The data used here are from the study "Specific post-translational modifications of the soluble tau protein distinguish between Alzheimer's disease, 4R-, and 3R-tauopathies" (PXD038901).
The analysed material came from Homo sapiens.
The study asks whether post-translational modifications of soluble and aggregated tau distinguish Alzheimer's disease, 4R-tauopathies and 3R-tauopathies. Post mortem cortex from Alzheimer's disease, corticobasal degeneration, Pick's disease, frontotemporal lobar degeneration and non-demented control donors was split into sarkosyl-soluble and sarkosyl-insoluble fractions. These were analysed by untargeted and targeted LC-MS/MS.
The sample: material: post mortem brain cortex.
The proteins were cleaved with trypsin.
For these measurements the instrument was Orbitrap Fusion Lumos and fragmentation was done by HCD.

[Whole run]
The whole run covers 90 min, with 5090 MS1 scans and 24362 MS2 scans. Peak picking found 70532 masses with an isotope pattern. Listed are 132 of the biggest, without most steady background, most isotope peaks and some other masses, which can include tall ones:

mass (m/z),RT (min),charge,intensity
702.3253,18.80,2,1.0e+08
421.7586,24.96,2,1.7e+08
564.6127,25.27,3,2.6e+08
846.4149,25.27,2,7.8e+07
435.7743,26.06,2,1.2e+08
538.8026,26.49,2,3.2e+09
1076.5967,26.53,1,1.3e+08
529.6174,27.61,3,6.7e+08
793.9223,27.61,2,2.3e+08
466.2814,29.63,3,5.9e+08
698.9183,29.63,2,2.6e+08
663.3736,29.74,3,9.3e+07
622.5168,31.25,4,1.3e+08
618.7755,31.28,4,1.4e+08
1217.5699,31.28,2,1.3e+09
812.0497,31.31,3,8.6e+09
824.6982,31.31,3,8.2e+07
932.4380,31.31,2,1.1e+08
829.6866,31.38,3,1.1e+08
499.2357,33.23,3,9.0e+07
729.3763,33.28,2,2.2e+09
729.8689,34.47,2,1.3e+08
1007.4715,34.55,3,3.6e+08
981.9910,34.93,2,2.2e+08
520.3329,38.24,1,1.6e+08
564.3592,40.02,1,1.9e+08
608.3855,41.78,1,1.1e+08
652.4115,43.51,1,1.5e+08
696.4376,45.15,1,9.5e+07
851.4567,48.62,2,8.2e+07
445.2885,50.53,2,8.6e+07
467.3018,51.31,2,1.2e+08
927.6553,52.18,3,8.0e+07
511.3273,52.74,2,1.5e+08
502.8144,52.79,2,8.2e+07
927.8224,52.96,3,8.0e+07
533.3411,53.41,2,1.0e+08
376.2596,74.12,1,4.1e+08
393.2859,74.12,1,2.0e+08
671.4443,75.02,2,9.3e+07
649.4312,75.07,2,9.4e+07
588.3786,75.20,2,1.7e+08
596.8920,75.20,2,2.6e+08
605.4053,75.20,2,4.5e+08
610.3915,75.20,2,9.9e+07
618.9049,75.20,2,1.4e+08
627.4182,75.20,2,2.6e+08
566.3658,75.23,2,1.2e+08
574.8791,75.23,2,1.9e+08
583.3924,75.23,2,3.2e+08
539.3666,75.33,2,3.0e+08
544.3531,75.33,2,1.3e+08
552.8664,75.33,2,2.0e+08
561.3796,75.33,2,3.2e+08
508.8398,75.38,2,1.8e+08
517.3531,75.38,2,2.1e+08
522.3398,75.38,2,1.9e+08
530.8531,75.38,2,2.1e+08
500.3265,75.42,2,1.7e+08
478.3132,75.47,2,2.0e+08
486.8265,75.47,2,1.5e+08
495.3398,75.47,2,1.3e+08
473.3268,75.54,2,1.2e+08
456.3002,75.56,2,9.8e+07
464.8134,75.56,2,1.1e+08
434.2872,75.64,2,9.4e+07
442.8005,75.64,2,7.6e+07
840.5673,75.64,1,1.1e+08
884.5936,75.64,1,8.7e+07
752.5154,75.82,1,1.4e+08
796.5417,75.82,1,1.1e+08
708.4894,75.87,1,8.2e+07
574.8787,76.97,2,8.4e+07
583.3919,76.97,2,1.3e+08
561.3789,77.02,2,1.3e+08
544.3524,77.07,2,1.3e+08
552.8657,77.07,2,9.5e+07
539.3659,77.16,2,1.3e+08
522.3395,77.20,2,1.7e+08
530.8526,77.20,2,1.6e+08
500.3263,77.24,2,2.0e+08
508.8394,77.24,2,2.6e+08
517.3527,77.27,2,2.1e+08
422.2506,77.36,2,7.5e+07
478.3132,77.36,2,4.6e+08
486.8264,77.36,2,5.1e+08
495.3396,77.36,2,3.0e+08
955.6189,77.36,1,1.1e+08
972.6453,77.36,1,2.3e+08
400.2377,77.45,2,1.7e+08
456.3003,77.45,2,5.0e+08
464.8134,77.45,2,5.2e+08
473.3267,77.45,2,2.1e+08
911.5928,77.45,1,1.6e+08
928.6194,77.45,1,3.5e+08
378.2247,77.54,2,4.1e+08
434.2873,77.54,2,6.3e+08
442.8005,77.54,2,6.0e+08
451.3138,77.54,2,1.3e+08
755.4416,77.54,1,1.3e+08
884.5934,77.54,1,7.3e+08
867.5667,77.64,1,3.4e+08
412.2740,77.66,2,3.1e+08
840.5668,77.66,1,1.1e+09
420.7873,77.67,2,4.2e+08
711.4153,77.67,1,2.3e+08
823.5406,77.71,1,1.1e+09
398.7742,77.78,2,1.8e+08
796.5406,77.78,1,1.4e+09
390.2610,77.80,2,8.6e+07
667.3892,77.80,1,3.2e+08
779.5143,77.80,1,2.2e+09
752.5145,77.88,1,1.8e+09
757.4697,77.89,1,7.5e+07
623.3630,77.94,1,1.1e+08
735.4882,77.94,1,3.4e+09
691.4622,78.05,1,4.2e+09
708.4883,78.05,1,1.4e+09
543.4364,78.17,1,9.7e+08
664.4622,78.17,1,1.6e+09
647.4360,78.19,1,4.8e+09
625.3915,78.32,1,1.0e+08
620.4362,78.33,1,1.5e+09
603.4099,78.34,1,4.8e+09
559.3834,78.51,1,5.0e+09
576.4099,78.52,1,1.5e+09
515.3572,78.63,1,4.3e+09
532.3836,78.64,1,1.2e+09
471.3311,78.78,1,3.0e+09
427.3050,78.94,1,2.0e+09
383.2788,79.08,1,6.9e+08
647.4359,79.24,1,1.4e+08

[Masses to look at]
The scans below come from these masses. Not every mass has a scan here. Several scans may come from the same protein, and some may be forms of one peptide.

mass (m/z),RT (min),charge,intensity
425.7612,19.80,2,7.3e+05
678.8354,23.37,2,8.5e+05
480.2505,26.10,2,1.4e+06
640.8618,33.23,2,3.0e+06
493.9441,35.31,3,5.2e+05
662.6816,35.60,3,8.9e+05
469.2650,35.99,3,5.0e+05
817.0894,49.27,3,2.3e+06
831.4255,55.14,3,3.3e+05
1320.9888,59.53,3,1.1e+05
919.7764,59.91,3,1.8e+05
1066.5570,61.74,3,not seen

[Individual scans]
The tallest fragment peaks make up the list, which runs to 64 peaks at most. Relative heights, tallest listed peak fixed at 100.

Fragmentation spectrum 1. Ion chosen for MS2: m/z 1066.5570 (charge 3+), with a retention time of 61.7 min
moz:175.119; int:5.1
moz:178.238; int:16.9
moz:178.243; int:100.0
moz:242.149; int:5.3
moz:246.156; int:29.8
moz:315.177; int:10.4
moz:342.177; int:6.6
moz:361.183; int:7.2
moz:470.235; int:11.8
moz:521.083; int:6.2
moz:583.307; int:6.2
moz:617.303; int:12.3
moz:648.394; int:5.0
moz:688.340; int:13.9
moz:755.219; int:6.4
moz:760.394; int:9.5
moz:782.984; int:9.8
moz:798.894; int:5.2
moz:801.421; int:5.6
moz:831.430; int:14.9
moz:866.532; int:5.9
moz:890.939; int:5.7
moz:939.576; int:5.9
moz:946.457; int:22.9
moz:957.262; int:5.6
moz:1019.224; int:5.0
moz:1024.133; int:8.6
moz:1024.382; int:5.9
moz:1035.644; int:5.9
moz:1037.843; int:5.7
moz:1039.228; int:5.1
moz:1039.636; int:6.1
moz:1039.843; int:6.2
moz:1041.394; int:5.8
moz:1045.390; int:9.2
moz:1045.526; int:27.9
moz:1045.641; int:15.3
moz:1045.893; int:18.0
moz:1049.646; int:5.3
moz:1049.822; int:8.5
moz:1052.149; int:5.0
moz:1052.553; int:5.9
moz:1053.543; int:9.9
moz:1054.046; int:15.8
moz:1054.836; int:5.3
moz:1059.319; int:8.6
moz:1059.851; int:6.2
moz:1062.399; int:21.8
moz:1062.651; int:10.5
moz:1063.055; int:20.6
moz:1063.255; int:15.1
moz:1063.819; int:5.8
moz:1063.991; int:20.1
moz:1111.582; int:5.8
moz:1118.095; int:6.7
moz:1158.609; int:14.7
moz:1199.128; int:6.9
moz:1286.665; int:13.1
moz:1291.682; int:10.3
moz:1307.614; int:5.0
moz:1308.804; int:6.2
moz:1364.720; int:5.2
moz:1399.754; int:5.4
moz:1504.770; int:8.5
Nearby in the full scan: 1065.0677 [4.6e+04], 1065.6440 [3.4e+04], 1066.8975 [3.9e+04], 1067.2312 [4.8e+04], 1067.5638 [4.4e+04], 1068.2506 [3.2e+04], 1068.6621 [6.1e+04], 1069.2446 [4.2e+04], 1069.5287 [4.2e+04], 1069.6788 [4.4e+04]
Peak annotations: 175.119 y1 +R, 246.156 y2 +A, 361.183 y3 +D, 760.394 y7, 831.430 y8 +A, 946.457 y9 +D, 1045.526 y10 +V, 1158.609 y11 +L, 1286.665 y12 +Q, 1399.754 y13 +L, 1053.543 y19²⁺, 1199.128 y21²⁺ +YK, 1364.720 y24²⁺ +FAI, 342.177 b3 +[Carbamyl]-LAN, 470.235 b4 +Q, 617.303 b5 +F, 688.340 b6 +A, 801.421 b7 +I, 1504.770 b13, 1118.095 b19-NH3²⁺, 1054.046 y19²⁺ isotope
Likeliest peptide: [Carbamyl]-LANQFAIYKPVTDFFLQLVDAGKVDDAR
Conf.: 90%
From: Leucine-rich PPR motif-containing protein, mitochondrial (LRPPRC, P42704)

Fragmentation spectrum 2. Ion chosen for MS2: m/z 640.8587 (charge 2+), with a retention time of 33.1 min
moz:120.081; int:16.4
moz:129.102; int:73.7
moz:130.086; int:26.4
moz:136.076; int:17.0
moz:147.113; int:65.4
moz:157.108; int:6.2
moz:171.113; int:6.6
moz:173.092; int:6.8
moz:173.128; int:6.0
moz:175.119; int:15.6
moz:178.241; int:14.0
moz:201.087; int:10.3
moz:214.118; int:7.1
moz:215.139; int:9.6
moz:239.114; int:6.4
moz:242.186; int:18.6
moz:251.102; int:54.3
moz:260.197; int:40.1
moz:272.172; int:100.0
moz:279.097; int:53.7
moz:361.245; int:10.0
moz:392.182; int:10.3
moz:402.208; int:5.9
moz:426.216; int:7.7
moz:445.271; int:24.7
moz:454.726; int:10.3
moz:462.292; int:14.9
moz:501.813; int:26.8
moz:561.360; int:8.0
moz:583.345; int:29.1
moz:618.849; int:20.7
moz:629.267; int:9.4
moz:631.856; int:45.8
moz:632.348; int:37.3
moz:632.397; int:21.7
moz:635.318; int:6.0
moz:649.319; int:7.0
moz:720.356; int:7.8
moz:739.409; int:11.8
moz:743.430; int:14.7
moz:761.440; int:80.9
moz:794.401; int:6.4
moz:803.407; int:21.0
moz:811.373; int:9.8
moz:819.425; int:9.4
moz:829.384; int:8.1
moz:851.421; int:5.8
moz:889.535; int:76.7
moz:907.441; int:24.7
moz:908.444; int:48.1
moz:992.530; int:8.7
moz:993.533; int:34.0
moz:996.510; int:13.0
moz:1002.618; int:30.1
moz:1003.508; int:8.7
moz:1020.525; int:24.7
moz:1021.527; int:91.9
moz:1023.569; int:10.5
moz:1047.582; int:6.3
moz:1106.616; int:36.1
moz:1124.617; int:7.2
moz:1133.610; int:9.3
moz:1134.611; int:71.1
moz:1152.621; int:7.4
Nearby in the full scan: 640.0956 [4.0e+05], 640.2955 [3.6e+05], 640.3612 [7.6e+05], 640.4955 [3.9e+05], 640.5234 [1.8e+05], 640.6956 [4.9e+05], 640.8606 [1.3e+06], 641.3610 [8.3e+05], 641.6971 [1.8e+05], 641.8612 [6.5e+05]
Peak annotations: 147.113 y1 +K, 260.197 y2 +L, 361.245 y3 +T, 462.292 y4 +T, 561.360 y5 +V, 632.397 y6 +A, 761.440 y7 +E, 889.535 y8 +K, 445.271 y8²⁺, 1002.618 y9 +L, 501.813 y9²⁺, 583.345 y10²⁺ +Y, 279.097 b2 +DY, 392.182 b3 +L, 649.319 b5 +KE, 720.356 b6 +A, 819.425 b7 +V, 1021.527 b9 +TT, 1134.611 b10 +L, 129.102 y1-H2O, 130.086 y1-NH3, 242.186 y2-H2O, 743.430 y7-H2O, 1003.508 b9-H2O, 251.102 a2, 631.856 precursor-H2O²⁺, 632.348 precursor-NH3²⁺, 171.113 int. AV, 173.092 int. EA-CO, 201.087 int. EA, 215.139 int. TL, 136.076 imm(Y)
Likeliest peptide: DYLKEAVTTLK
Conf.: 99%
From: Leucine-rich PPR motif-containing protein, mitochondrial (LRPPRC, P42704)

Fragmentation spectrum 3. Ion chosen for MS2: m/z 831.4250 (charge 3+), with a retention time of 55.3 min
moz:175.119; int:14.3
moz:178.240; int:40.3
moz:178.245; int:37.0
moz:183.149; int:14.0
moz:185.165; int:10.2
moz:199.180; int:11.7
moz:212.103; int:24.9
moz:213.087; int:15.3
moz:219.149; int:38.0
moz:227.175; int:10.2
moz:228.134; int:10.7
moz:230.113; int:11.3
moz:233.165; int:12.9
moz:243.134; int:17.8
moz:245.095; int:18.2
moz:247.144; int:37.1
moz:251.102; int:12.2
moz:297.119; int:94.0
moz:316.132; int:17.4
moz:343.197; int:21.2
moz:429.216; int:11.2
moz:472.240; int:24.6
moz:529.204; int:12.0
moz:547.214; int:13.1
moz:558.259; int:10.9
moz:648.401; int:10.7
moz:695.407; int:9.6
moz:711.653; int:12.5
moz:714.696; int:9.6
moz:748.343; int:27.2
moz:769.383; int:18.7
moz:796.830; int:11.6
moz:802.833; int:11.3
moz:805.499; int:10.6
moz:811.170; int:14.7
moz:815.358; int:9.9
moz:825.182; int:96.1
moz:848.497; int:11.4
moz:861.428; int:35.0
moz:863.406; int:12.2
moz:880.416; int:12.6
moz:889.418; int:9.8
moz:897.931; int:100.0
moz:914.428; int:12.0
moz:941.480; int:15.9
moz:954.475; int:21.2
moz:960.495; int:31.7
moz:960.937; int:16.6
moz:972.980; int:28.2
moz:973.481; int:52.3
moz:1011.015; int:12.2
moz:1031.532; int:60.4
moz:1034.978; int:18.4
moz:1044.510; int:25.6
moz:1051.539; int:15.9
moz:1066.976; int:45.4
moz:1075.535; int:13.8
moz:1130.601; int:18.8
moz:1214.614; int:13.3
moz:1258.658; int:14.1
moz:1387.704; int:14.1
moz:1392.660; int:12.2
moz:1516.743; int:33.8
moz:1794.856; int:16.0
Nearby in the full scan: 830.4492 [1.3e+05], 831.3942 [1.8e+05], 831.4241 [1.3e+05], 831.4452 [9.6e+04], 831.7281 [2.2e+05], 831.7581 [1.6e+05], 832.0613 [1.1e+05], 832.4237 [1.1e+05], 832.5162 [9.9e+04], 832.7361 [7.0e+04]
Peak annotations: 1794.856 y15, 897.931 y15²⁺, 954.475 y16²⁺ +I, 1011.015 y17²⁺ +L, 1075.535 y18²⁺ +E, 230.113 b2 +[Carbamyl]-SV, 343.197 b3 +L, 472.240 b4 +E, 889.418 y15-NH3²⁺, 212.103 b2-H2O
Likeliest peptide: [Carbamyl]-SVLELIPELNEKEEAYNSLMK
Conf.: 35%
Lower-ranked matches: anything else 65%
From: Leucine-rich PPR motif-containing protein, mitochondrial (LRPPRC, P42704), if the peptide is right

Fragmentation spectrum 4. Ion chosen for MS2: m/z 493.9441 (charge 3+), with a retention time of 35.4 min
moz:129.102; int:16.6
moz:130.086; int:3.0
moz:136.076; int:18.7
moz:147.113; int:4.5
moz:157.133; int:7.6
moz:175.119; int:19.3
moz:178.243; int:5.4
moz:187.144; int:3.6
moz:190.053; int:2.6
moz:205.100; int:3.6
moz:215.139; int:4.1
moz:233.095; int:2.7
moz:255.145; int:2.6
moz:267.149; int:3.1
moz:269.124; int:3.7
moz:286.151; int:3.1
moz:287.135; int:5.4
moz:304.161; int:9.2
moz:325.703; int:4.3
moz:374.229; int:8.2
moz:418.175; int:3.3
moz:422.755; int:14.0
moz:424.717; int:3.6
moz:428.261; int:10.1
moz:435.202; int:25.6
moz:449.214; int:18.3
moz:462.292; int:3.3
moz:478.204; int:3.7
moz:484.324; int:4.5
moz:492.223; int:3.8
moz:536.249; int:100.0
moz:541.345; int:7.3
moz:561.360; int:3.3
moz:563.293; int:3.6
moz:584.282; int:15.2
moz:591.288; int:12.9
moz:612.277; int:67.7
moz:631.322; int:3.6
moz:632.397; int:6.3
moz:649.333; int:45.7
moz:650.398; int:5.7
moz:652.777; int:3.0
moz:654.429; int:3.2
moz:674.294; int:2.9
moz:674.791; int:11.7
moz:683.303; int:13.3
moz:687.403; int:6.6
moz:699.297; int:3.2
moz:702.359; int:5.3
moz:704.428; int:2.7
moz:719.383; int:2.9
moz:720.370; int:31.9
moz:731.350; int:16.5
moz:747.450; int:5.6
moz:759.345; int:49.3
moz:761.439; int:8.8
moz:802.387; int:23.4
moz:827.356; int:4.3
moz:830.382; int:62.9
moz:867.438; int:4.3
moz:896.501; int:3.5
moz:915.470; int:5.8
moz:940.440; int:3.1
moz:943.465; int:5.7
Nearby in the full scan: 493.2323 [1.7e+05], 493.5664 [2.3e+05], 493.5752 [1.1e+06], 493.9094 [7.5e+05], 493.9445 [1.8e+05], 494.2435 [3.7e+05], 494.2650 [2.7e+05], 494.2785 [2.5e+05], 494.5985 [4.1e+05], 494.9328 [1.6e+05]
Peak annotations: no ion series assigned
Likeliest peptide: unidentified

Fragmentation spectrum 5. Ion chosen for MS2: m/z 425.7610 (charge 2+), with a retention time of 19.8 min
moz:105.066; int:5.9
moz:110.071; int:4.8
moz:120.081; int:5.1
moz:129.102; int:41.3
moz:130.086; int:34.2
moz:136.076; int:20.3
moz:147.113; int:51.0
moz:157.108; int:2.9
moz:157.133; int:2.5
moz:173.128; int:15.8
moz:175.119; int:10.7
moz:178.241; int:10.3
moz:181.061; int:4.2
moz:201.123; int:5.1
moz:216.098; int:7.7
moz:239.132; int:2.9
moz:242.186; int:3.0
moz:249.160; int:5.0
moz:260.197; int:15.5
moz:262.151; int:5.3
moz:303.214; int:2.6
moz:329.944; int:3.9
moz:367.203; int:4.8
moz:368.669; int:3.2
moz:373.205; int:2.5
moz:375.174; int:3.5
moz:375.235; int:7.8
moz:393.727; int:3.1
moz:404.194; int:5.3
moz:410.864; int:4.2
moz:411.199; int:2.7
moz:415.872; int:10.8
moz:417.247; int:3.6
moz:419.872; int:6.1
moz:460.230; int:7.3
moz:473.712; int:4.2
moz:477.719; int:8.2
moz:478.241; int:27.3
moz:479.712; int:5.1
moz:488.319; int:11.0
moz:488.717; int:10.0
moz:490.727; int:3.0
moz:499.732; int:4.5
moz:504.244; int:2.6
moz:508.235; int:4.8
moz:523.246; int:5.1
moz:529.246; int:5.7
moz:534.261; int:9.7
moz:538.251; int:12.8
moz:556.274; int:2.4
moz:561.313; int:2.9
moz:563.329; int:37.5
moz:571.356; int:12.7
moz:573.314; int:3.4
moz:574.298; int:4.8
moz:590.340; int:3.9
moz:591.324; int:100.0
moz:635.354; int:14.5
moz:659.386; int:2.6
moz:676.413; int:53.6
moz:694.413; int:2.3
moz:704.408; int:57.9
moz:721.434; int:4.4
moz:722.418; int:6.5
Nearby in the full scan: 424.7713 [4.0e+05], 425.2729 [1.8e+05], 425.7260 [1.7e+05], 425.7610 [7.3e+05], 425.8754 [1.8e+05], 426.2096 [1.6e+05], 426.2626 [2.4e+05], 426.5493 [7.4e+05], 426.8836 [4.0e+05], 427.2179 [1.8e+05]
Peak annotations: 147.113 y1 +K, 260.197 y2 +L, 694.413 y6, 478.241 b4, 591.324 b5 +L, 704.408 b6 +L, 129.102 y1-H2O, 130.086 y1-NH3, 242.186 y2-H2O, 460.230 b4-H2O, 573.314 b5-H2O, 574.298 b5-NH3, 563.329 a5, 676.413 a6, 417.247 precursor-NH3²⁺, 173.128 int. SL-CO, 201.123 int. SL, 136.076 imm(Y)
Likeliest peptide: RYASLLK
Conf.: 95%
From: Leucine-rich PPR motif-containing protein, mitochondrial (LRPPRC, P42704)

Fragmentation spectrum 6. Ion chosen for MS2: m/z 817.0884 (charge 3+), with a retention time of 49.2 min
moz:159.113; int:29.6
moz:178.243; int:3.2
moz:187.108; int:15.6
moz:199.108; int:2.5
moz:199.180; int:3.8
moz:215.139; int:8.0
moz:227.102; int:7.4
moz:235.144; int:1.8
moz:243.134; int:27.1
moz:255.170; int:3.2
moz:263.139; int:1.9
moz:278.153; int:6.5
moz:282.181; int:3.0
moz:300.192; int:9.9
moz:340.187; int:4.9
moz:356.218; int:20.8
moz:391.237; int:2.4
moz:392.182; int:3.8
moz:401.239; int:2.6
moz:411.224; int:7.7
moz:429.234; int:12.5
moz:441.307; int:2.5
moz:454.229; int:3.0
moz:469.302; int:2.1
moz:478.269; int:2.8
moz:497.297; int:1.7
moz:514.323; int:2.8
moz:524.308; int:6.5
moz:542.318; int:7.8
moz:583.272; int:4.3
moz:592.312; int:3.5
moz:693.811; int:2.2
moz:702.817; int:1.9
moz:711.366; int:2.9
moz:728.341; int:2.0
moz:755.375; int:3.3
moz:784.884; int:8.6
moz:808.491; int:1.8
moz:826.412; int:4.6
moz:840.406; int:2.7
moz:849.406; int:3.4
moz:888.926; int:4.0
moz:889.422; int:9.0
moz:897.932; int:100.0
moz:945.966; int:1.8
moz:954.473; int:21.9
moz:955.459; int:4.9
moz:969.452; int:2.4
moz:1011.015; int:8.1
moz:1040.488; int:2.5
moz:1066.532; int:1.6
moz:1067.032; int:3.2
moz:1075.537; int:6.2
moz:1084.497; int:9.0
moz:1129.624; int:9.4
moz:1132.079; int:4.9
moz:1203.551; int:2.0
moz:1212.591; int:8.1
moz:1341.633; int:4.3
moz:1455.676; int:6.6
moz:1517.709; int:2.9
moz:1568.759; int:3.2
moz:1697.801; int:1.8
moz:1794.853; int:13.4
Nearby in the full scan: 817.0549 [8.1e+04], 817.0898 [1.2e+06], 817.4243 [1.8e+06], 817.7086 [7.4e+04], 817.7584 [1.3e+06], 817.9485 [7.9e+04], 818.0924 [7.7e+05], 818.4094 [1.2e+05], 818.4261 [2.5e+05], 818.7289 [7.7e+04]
Peak annotations: 278.153 y2 +MK, 391.237 y3 +L, 478.269 y4 +S, 592.312 y5 +N, 755.375 y6 +Y, 826.412 y7 +A, 955.459 y8 +E, 1084.497 y9 +E, 1212.591 y10 +K, 1341.633 y11 +E, 1455.676 y12 +N, 728.341 y12²⁺, 1568.759 y13 +L, 784.884 y13²⁺, 1697.801 y14 +E, 849.406 y14²⁺, 1794.853 y15 +P, 897.932 y15²⁺, 954.473 y16²⁺ +I, 1011.015 y17²⁺ +L, 1075.537 y18²⁺ +E, 1132.079 y19²⁺ +L, 187.108 b2 +SV, 300.192 b3 +L, 429.234 b4 +E, 542.318 b5 +L, 840.406 y14-H2O²⁺, 888.926 y15-H2O²⁺, 889.422 y15-NH3²⁺, 945.966 y16-NH3²⁺, 1066.532 y18-H2O²⁺, 1067.032 y18-NH3²⁺, 282.181 b3-H2O, 411.224 b4-H2O, 524.308 b5-H2O, 159.113 a2, 401.239 a4, 514.323 a5, 199.108 int. PE-CO, 215.139 int. LE-CO, 227.102 int. PE, 243.134 int. LE, 340.187 int. IPE, 356.218 int. LEL, 454.229 int. PELN, 469.302 int. LELI, 583.272 int. PELNE, 711.366 int. PELNEK
Likeliest peptide: SVLELIPELNEKEEAYNSLMK
Conf.: 99%
From: Leucine-rich PPR motif-containing protein, mitochondrial (LRPPRC, P42704)

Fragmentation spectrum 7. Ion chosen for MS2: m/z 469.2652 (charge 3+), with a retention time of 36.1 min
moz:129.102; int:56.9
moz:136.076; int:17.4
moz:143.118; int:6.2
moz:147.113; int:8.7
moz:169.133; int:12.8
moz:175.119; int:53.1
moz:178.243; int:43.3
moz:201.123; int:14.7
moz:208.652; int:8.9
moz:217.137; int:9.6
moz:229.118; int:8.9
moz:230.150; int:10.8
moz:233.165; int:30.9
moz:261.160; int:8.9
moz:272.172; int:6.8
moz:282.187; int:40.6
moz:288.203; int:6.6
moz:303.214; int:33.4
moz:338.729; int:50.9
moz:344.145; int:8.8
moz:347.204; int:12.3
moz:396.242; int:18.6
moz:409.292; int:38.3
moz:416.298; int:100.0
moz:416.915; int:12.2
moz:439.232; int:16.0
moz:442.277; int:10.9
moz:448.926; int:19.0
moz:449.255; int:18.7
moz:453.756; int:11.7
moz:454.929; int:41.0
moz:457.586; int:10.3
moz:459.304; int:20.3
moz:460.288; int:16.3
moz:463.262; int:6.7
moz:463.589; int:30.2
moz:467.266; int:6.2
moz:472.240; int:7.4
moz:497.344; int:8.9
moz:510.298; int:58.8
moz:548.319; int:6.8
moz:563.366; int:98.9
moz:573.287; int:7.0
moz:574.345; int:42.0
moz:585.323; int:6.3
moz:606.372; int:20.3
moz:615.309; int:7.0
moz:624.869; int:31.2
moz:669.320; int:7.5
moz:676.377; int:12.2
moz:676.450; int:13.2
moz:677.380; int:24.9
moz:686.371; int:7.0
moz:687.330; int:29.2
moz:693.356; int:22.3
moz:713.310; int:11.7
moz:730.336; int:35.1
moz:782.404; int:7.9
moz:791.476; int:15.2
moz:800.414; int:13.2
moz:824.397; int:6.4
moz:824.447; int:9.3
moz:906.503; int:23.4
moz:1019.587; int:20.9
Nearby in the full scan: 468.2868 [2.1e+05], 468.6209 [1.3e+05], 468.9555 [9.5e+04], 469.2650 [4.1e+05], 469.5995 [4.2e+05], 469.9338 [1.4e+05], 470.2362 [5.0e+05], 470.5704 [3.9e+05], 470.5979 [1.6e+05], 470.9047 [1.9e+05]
Peak annotations: 175.119 y1 +R, 303.214 y2 +K, 416.298 y3 +L, 208.652 y3²⁺, 563.366 y4 +F, 282.187 y4²⁺, 676.450 y5 +L, 338.729 y5²⁺, 791.476 y6 +D, 396.242 y6²⁺, 906.503 y7 +D, 453.756 y7²⁺, 1019.587 y8 +L, 510.298 y8²⁺, 574.345 y9²⁺ +K, 624.869 y10²⁺ +T, 416.915 y10³⁺, 615.309 b5, 730.336 b6 +D, 713.310 b6-NH3, 463.262 precursor-H2O³⁺, 463.589 precursor-NH3³⁺, 201.123 int. LD-CO, 229.118 int. LD, 230.150 int. TK, 233.165 int. LF-CO, 261.160 int. LF, 344.145 int. LDD, 472.240 int. KLDD
Likeliest peptide: [Carbamyl]-NTKLDDLFLKR
Conf.: 85%
Lower-ranked matches: anything else 15%
From: Leucine-rich PPR motif-containing protein, mitochondrial (LRPPRC, P42704)

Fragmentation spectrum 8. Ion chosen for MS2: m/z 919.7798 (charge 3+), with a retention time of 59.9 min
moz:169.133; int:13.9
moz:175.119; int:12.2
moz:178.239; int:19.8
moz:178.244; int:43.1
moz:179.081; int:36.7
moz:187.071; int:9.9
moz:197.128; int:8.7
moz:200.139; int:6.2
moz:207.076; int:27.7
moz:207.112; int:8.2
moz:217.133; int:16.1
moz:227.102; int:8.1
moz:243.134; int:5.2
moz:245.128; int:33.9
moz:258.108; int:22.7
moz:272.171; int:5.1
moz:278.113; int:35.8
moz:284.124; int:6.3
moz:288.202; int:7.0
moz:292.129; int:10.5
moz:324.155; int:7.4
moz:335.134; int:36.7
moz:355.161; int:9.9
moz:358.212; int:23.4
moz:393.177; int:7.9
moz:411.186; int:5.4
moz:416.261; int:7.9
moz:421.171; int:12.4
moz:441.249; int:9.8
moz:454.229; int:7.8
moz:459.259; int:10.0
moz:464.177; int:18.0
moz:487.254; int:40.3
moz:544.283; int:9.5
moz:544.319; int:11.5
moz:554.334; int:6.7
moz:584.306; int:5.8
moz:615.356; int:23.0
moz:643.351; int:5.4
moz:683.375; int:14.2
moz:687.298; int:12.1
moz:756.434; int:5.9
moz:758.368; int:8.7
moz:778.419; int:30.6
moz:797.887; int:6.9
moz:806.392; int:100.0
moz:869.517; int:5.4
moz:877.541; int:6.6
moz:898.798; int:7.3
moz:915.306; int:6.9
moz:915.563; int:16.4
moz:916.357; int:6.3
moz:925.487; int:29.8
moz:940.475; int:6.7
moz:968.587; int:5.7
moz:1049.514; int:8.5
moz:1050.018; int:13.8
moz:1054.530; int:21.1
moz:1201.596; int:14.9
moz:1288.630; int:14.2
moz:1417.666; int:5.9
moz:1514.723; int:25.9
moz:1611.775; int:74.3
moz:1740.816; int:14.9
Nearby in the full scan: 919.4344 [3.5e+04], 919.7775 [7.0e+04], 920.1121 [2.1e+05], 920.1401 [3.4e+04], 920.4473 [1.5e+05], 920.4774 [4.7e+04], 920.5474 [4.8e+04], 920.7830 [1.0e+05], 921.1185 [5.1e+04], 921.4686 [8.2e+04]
Peak annotations: 175.119 y1 +R, 288.202 y2 +L, 416.261 y3 +Q, 544.319 y4 +Q, 615.356 y5 +A, 778.419 y6 +Y, 925.487 y7 +F, 1054.530 y8 +E, 1201.596 y9 +F, 1288.630 y10 +S, 1417.666 y11 +E, 1514.723 y12 +P, 1611.775 y13 +P, 806.392 y13²⁺, 1740.816 y14 +E, 1049.514 y17²⁺ +PFI, 207.076 b1 +[Carbamyl]-Y, 278.113 b2 +A, 335.134 b3 +G, 464.177 b4 +E, 179.081 a1, 169.133 int. PV-CO, 187.071 int. GE, 197.128 int. PV, 217.133 int. PF-CO, 227.102 int. EP, 243.134 int. IE, 245.128 int. PF, 258.108 int. AGE, 284.124 int. GEP, 324.155 int. EPP, 355.161 int. AGEP, 358.212 int. PFI, 411.186 int. PPES, 441.249 int. PVPF, 487.254 int. PFIE, 554.334 int. PVPFI, 584.306 int. PFIEP, 683.375 int. PVPFIE, 687.298 int. PPESFE, 1050.018 y17²⁺ isotope
Likeliest peptide: [Carbamyl]-YAGEPVPFIEPPESFEFYAQQLR
Conf.: 90%
From: Leucine-rich PPR motif-containing protein, mitochondrial (LRPPRC, P42704)

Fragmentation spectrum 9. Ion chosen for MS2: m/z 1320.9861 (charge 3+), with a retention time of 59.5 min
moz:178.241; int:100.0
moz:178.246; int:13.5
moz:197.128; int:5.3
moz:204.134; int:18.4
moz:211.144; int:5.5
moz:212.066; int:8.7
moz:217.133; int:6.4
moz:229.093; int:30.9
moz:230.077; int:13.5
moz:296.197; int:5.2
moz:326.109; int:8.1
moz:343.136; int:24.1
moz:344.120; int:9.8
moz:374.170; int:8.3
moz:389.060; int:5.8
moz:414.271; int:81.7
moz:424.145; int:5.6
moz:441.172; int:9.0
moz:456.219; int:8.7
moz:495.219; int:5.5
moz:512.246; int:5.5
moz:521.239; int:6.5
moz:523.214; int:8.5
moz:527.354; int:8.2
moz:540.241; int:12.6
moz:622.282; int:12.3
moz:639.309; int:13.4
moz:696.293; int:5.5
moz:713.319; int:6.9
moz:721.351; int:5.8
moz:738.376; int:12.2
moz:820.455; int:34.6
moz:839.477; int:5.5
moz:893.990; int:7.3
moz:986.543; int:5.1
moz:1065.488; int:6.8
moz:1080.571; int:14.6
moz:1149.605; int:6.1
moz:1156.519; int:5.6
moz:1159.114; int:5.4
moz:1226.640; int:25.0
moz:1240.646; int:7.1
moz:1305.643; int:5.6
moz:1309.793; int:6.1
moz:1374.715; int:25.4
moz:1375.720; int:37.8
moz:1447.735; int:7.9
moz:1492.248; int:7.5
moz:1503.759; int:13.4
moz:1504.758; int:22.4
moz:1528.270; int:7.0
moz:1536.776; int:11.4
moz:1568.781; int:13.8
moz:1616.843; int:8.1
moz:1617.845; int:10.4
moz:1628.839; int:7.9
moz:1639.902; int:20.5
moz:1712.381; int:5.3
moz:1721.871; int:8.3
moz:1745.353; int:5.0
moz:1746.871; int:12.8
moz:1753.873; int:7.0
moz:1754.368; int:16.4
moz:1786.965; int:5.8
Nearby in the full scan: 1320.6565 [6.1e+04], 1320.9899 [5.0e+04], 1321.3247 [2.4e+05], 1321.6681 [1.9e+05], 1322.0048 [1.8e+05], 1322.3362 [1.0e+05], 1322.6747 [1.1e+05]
Peak annotations: 839.477 y7, 986.543 y8 +F, 1149.605 y9 +Y, 1374.715 y11 +PQ, 1503.759 y12 +E, 1616.843 y13 +I, 229.093 b2 +NN, 343.136 b3 +N, 456.219 b4 +I, 713.319 b7 +DAA, 212.066 b2-NH3, 326.109 b3-NH3, 696.293 b7-NH3, 1375.720 y11 isotope, 1504.758 y12 isotope, 1617.845 y13 isotope
Likeliest peptide: NNNIDAAIENIENM[Oxidation]LTSENKVIEPQYFGLAYLFR selected as M+1
Conf.: 45%
Lower-ranked matches: NNNIDAAIENIENM[Oxidation]LTSEN[Deamidated]KVIEPQYFGLAYLFR 15%; NNNIDAAIENIEN[Deamidated]M[Oxidation]LTSENKVIEPQYFGLAYLFR 10%; NNNIDAAIEN[Deamidated]IENM[Oxidation]LTSENKVIEPQYFGLAYLFR 10%; anything else 20%
From: Leucine-rich PPR motif-containing protein, mitochondrial (LRPPRC, P42704)

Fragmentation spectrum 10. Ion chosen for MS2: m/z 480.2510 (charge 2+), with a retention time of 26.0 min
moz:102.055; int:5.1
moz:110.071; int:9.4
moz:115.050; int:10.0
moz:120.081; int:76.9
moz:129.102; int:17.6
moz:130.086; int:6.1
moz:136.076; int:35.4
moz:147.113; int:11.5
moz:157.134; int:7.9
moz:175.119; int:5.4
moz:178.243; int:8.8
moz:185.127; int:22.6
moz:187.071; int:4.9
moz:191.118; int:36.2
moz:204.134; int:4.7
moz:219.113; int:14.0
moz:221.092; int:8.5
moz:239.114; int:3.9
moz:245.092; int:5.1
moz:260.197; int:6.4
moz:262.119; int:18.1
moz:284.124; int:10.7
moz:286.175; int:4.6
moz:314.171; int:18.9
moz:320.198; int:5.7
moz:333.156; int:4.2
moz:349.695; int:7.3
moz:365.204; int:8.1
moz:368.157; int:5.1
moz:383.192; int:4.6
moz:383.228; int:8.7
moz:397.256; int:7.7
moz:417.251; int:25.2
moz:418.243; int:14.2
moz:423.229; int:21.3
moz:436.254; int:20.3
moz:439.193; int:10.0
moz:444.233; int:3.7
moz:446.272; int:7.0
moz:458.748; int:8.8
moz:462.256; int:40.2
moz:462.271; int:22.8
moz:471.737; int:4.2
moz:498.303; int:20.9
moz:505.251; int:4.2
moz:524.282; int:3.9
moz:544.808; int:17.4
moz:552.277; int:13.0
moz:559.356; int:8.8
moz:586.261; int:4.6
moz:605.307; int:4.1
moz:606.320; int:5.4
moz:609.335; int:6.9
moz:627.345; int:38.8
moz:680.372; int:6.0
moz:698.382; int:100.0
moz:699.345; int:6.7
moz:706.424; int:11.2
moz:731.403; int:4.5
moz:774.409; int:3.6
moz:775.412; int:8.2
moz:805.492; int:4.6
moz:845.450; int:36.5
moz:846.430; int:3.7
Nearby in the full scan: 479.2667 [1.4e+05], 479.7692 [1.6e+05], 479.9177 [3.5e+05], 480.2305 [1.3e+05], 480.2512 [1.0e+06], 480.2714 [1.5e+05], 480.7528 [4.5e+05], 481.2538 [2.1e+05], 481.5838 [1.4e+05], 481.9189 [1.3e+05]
Peak annotations: 147.113 y1 +K, 260.197 y2 +I, 397.256 y3 +H, 498.303 y4 +T, 627.345 y5 +E, 698.382 y6 +A, 349.695 y6²⁺, 845.450 y7 +F, 423.229 y7²⁺, 115.050 b1 +[Carbamyl]-A, 262.119 b2 +F, 333.156 b3 +A, 129.102 y1-H2O, 130.086 y1-NH3, 609.335 y5-H2O, 680.372 y6-H2O, 471.737 precursor-NH3²⁺, 191.118 int. FA-CO, 219.113 int. FA, 239.114 int. TH, 368.157 int. ETH, 439.193 int. AETH, 102.055 imm(E), 110.071 imm(H), 120.081 imm(F)
Likeliest peptide: [Carbamyl]-AFAETHIK
Conf.: 80%
Lower-ranked matches: anything else 20%
From: Leucine-rich PPR motif-containing protein, mitochondrial (LRPPRC, P42704), if the peptide is right

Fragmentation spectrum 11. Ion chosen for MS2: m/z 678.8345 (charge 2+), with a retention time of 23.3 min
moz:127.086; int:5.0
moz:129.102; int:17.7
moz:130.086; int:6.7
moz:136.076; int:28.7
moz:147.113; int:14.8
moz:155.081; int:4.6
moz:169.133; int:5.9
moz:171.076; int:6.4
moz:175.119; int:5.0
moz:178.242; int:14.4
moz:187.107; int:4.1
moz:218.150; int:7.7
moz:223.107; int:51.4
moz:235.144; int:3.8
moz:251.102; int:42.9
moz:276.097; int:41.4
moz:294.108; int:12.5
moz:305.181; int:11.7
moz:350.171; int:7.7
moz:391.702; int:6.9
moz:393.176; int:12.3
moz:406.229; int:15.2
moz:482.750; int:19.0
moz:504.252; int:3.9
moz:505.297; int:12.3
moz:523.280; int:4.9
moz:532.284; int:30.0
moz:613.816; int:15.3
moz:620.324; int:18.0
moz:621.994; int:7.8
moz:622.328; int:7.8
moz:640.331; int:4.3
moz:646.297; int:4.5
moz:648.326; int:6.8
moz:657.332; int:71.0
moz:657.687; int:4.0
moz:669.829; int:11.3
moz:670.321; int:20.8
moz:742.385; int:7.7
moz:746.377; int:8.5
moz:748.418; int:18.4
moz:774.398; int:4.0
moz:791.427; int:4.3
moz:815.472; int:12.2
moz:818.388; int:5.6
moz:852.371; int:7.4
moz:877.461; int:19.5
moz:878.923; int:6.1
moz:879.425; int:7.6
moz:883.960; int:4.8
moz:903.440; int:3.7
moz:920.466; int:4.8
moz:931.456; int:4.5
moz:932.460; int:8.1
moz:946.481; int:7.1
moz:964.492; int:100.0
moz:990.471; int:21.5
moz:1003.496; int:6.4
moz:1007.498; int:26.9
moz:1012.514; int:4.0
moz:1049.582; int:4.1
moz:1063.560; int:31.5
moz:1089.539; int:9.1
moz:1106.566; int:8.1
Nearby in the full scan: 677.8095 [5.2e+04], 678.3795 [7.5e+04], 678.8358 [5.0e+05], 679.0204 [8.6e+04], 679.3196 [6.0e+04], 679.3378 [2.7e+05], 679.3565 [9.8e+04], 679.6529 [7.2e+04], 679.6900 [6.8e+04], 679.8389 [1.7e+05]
Peak annotations: 147.113 y1 +K, 218.150 y2 +A, 305.181 y3 +S, 406.229 y4 +T, 505.297 y5 +V, 620.324 y6 +D, 748.418 y7 +K, 877.461 y8 +E, 964.492 y9 +S, 482.750 y9²⁺, 1063.560 y10 +V, 532.284 y10²⁺, 613.816 y11²⁺ +Y, 294.108 b2 +[Carbamyl]-SY, 393.176 b3 +V, 852.371 b7, 129.102 y1-H2O, 130.086 y1-NH3, 946.481 y9-H2O, 523.280 y10-H2O²⁺, 276.097 b2-H2O, 669.829 precursor-H2O²⁺, 670.321 precursor-NH3²⁺, 187.107 int. VS, 350.171 int. YVS, 136.076 imm(Y)
Likeliest peptide: [Carbamyl]-SYVSEKDVTSAK
Conf.: 90%
From: Leucine-rich PPR motif-containing protein, mitochondrial (LRPPRC, P42704)

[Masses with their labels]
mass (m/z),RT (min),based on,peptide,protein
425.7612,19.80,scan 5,RYASLLK,LRPPRC
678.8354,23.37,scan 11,[Carbamyl]-SYVSEKDVTSAK,LRPPRC
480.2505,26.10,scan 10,[Carbamyl]-AFAETHIK (uncertain),"LRPPRC, if the peptide is right"
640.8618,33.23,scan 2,DYLKEAVTTLK,LRPPRC
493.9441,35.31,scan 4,unlabelled,-
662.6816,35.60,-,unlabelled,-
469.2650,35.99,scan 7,[Carbamyl]-NTKLDDLFLKR,LRPPRC
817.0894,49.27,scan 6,SVLELIPELNEKEEAYNSLMK,LRPPRC
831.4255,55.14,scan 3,[Carbamyl]-SVLELIPELNEKEEAYNSLMK (only a guess),"LRPPRC, if the peptide is right"
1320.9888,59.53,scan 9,NNNIDAAIENIENM[Oxidation]LTSENKVIEPQYFGLAYLFR selected as M+1 (modification uncertain),LRPPRC
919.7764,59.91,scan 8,[Carbamyl]-YAGEPVPFIEPPESFEFYAQQLR,LRPPRC
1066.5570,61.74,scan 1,[Carbamyl]-LANQFAIYKPVTDFFLQLVDAGKVDDAR,LRPPRC

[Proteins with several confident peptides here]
- Scans 1, 2, 5, 6, 7, 8, 9 and 11: 8 peptides of Leucine-rich PPR motif-containing protein, mitochondrial (LRPPRC, P42704). These scans cover residues 1118-1128, 1190-1223, 1244-1271, 1306-1338 and 1348-1387 of its 1394 residues. Scans 3 and 10 may belong here too.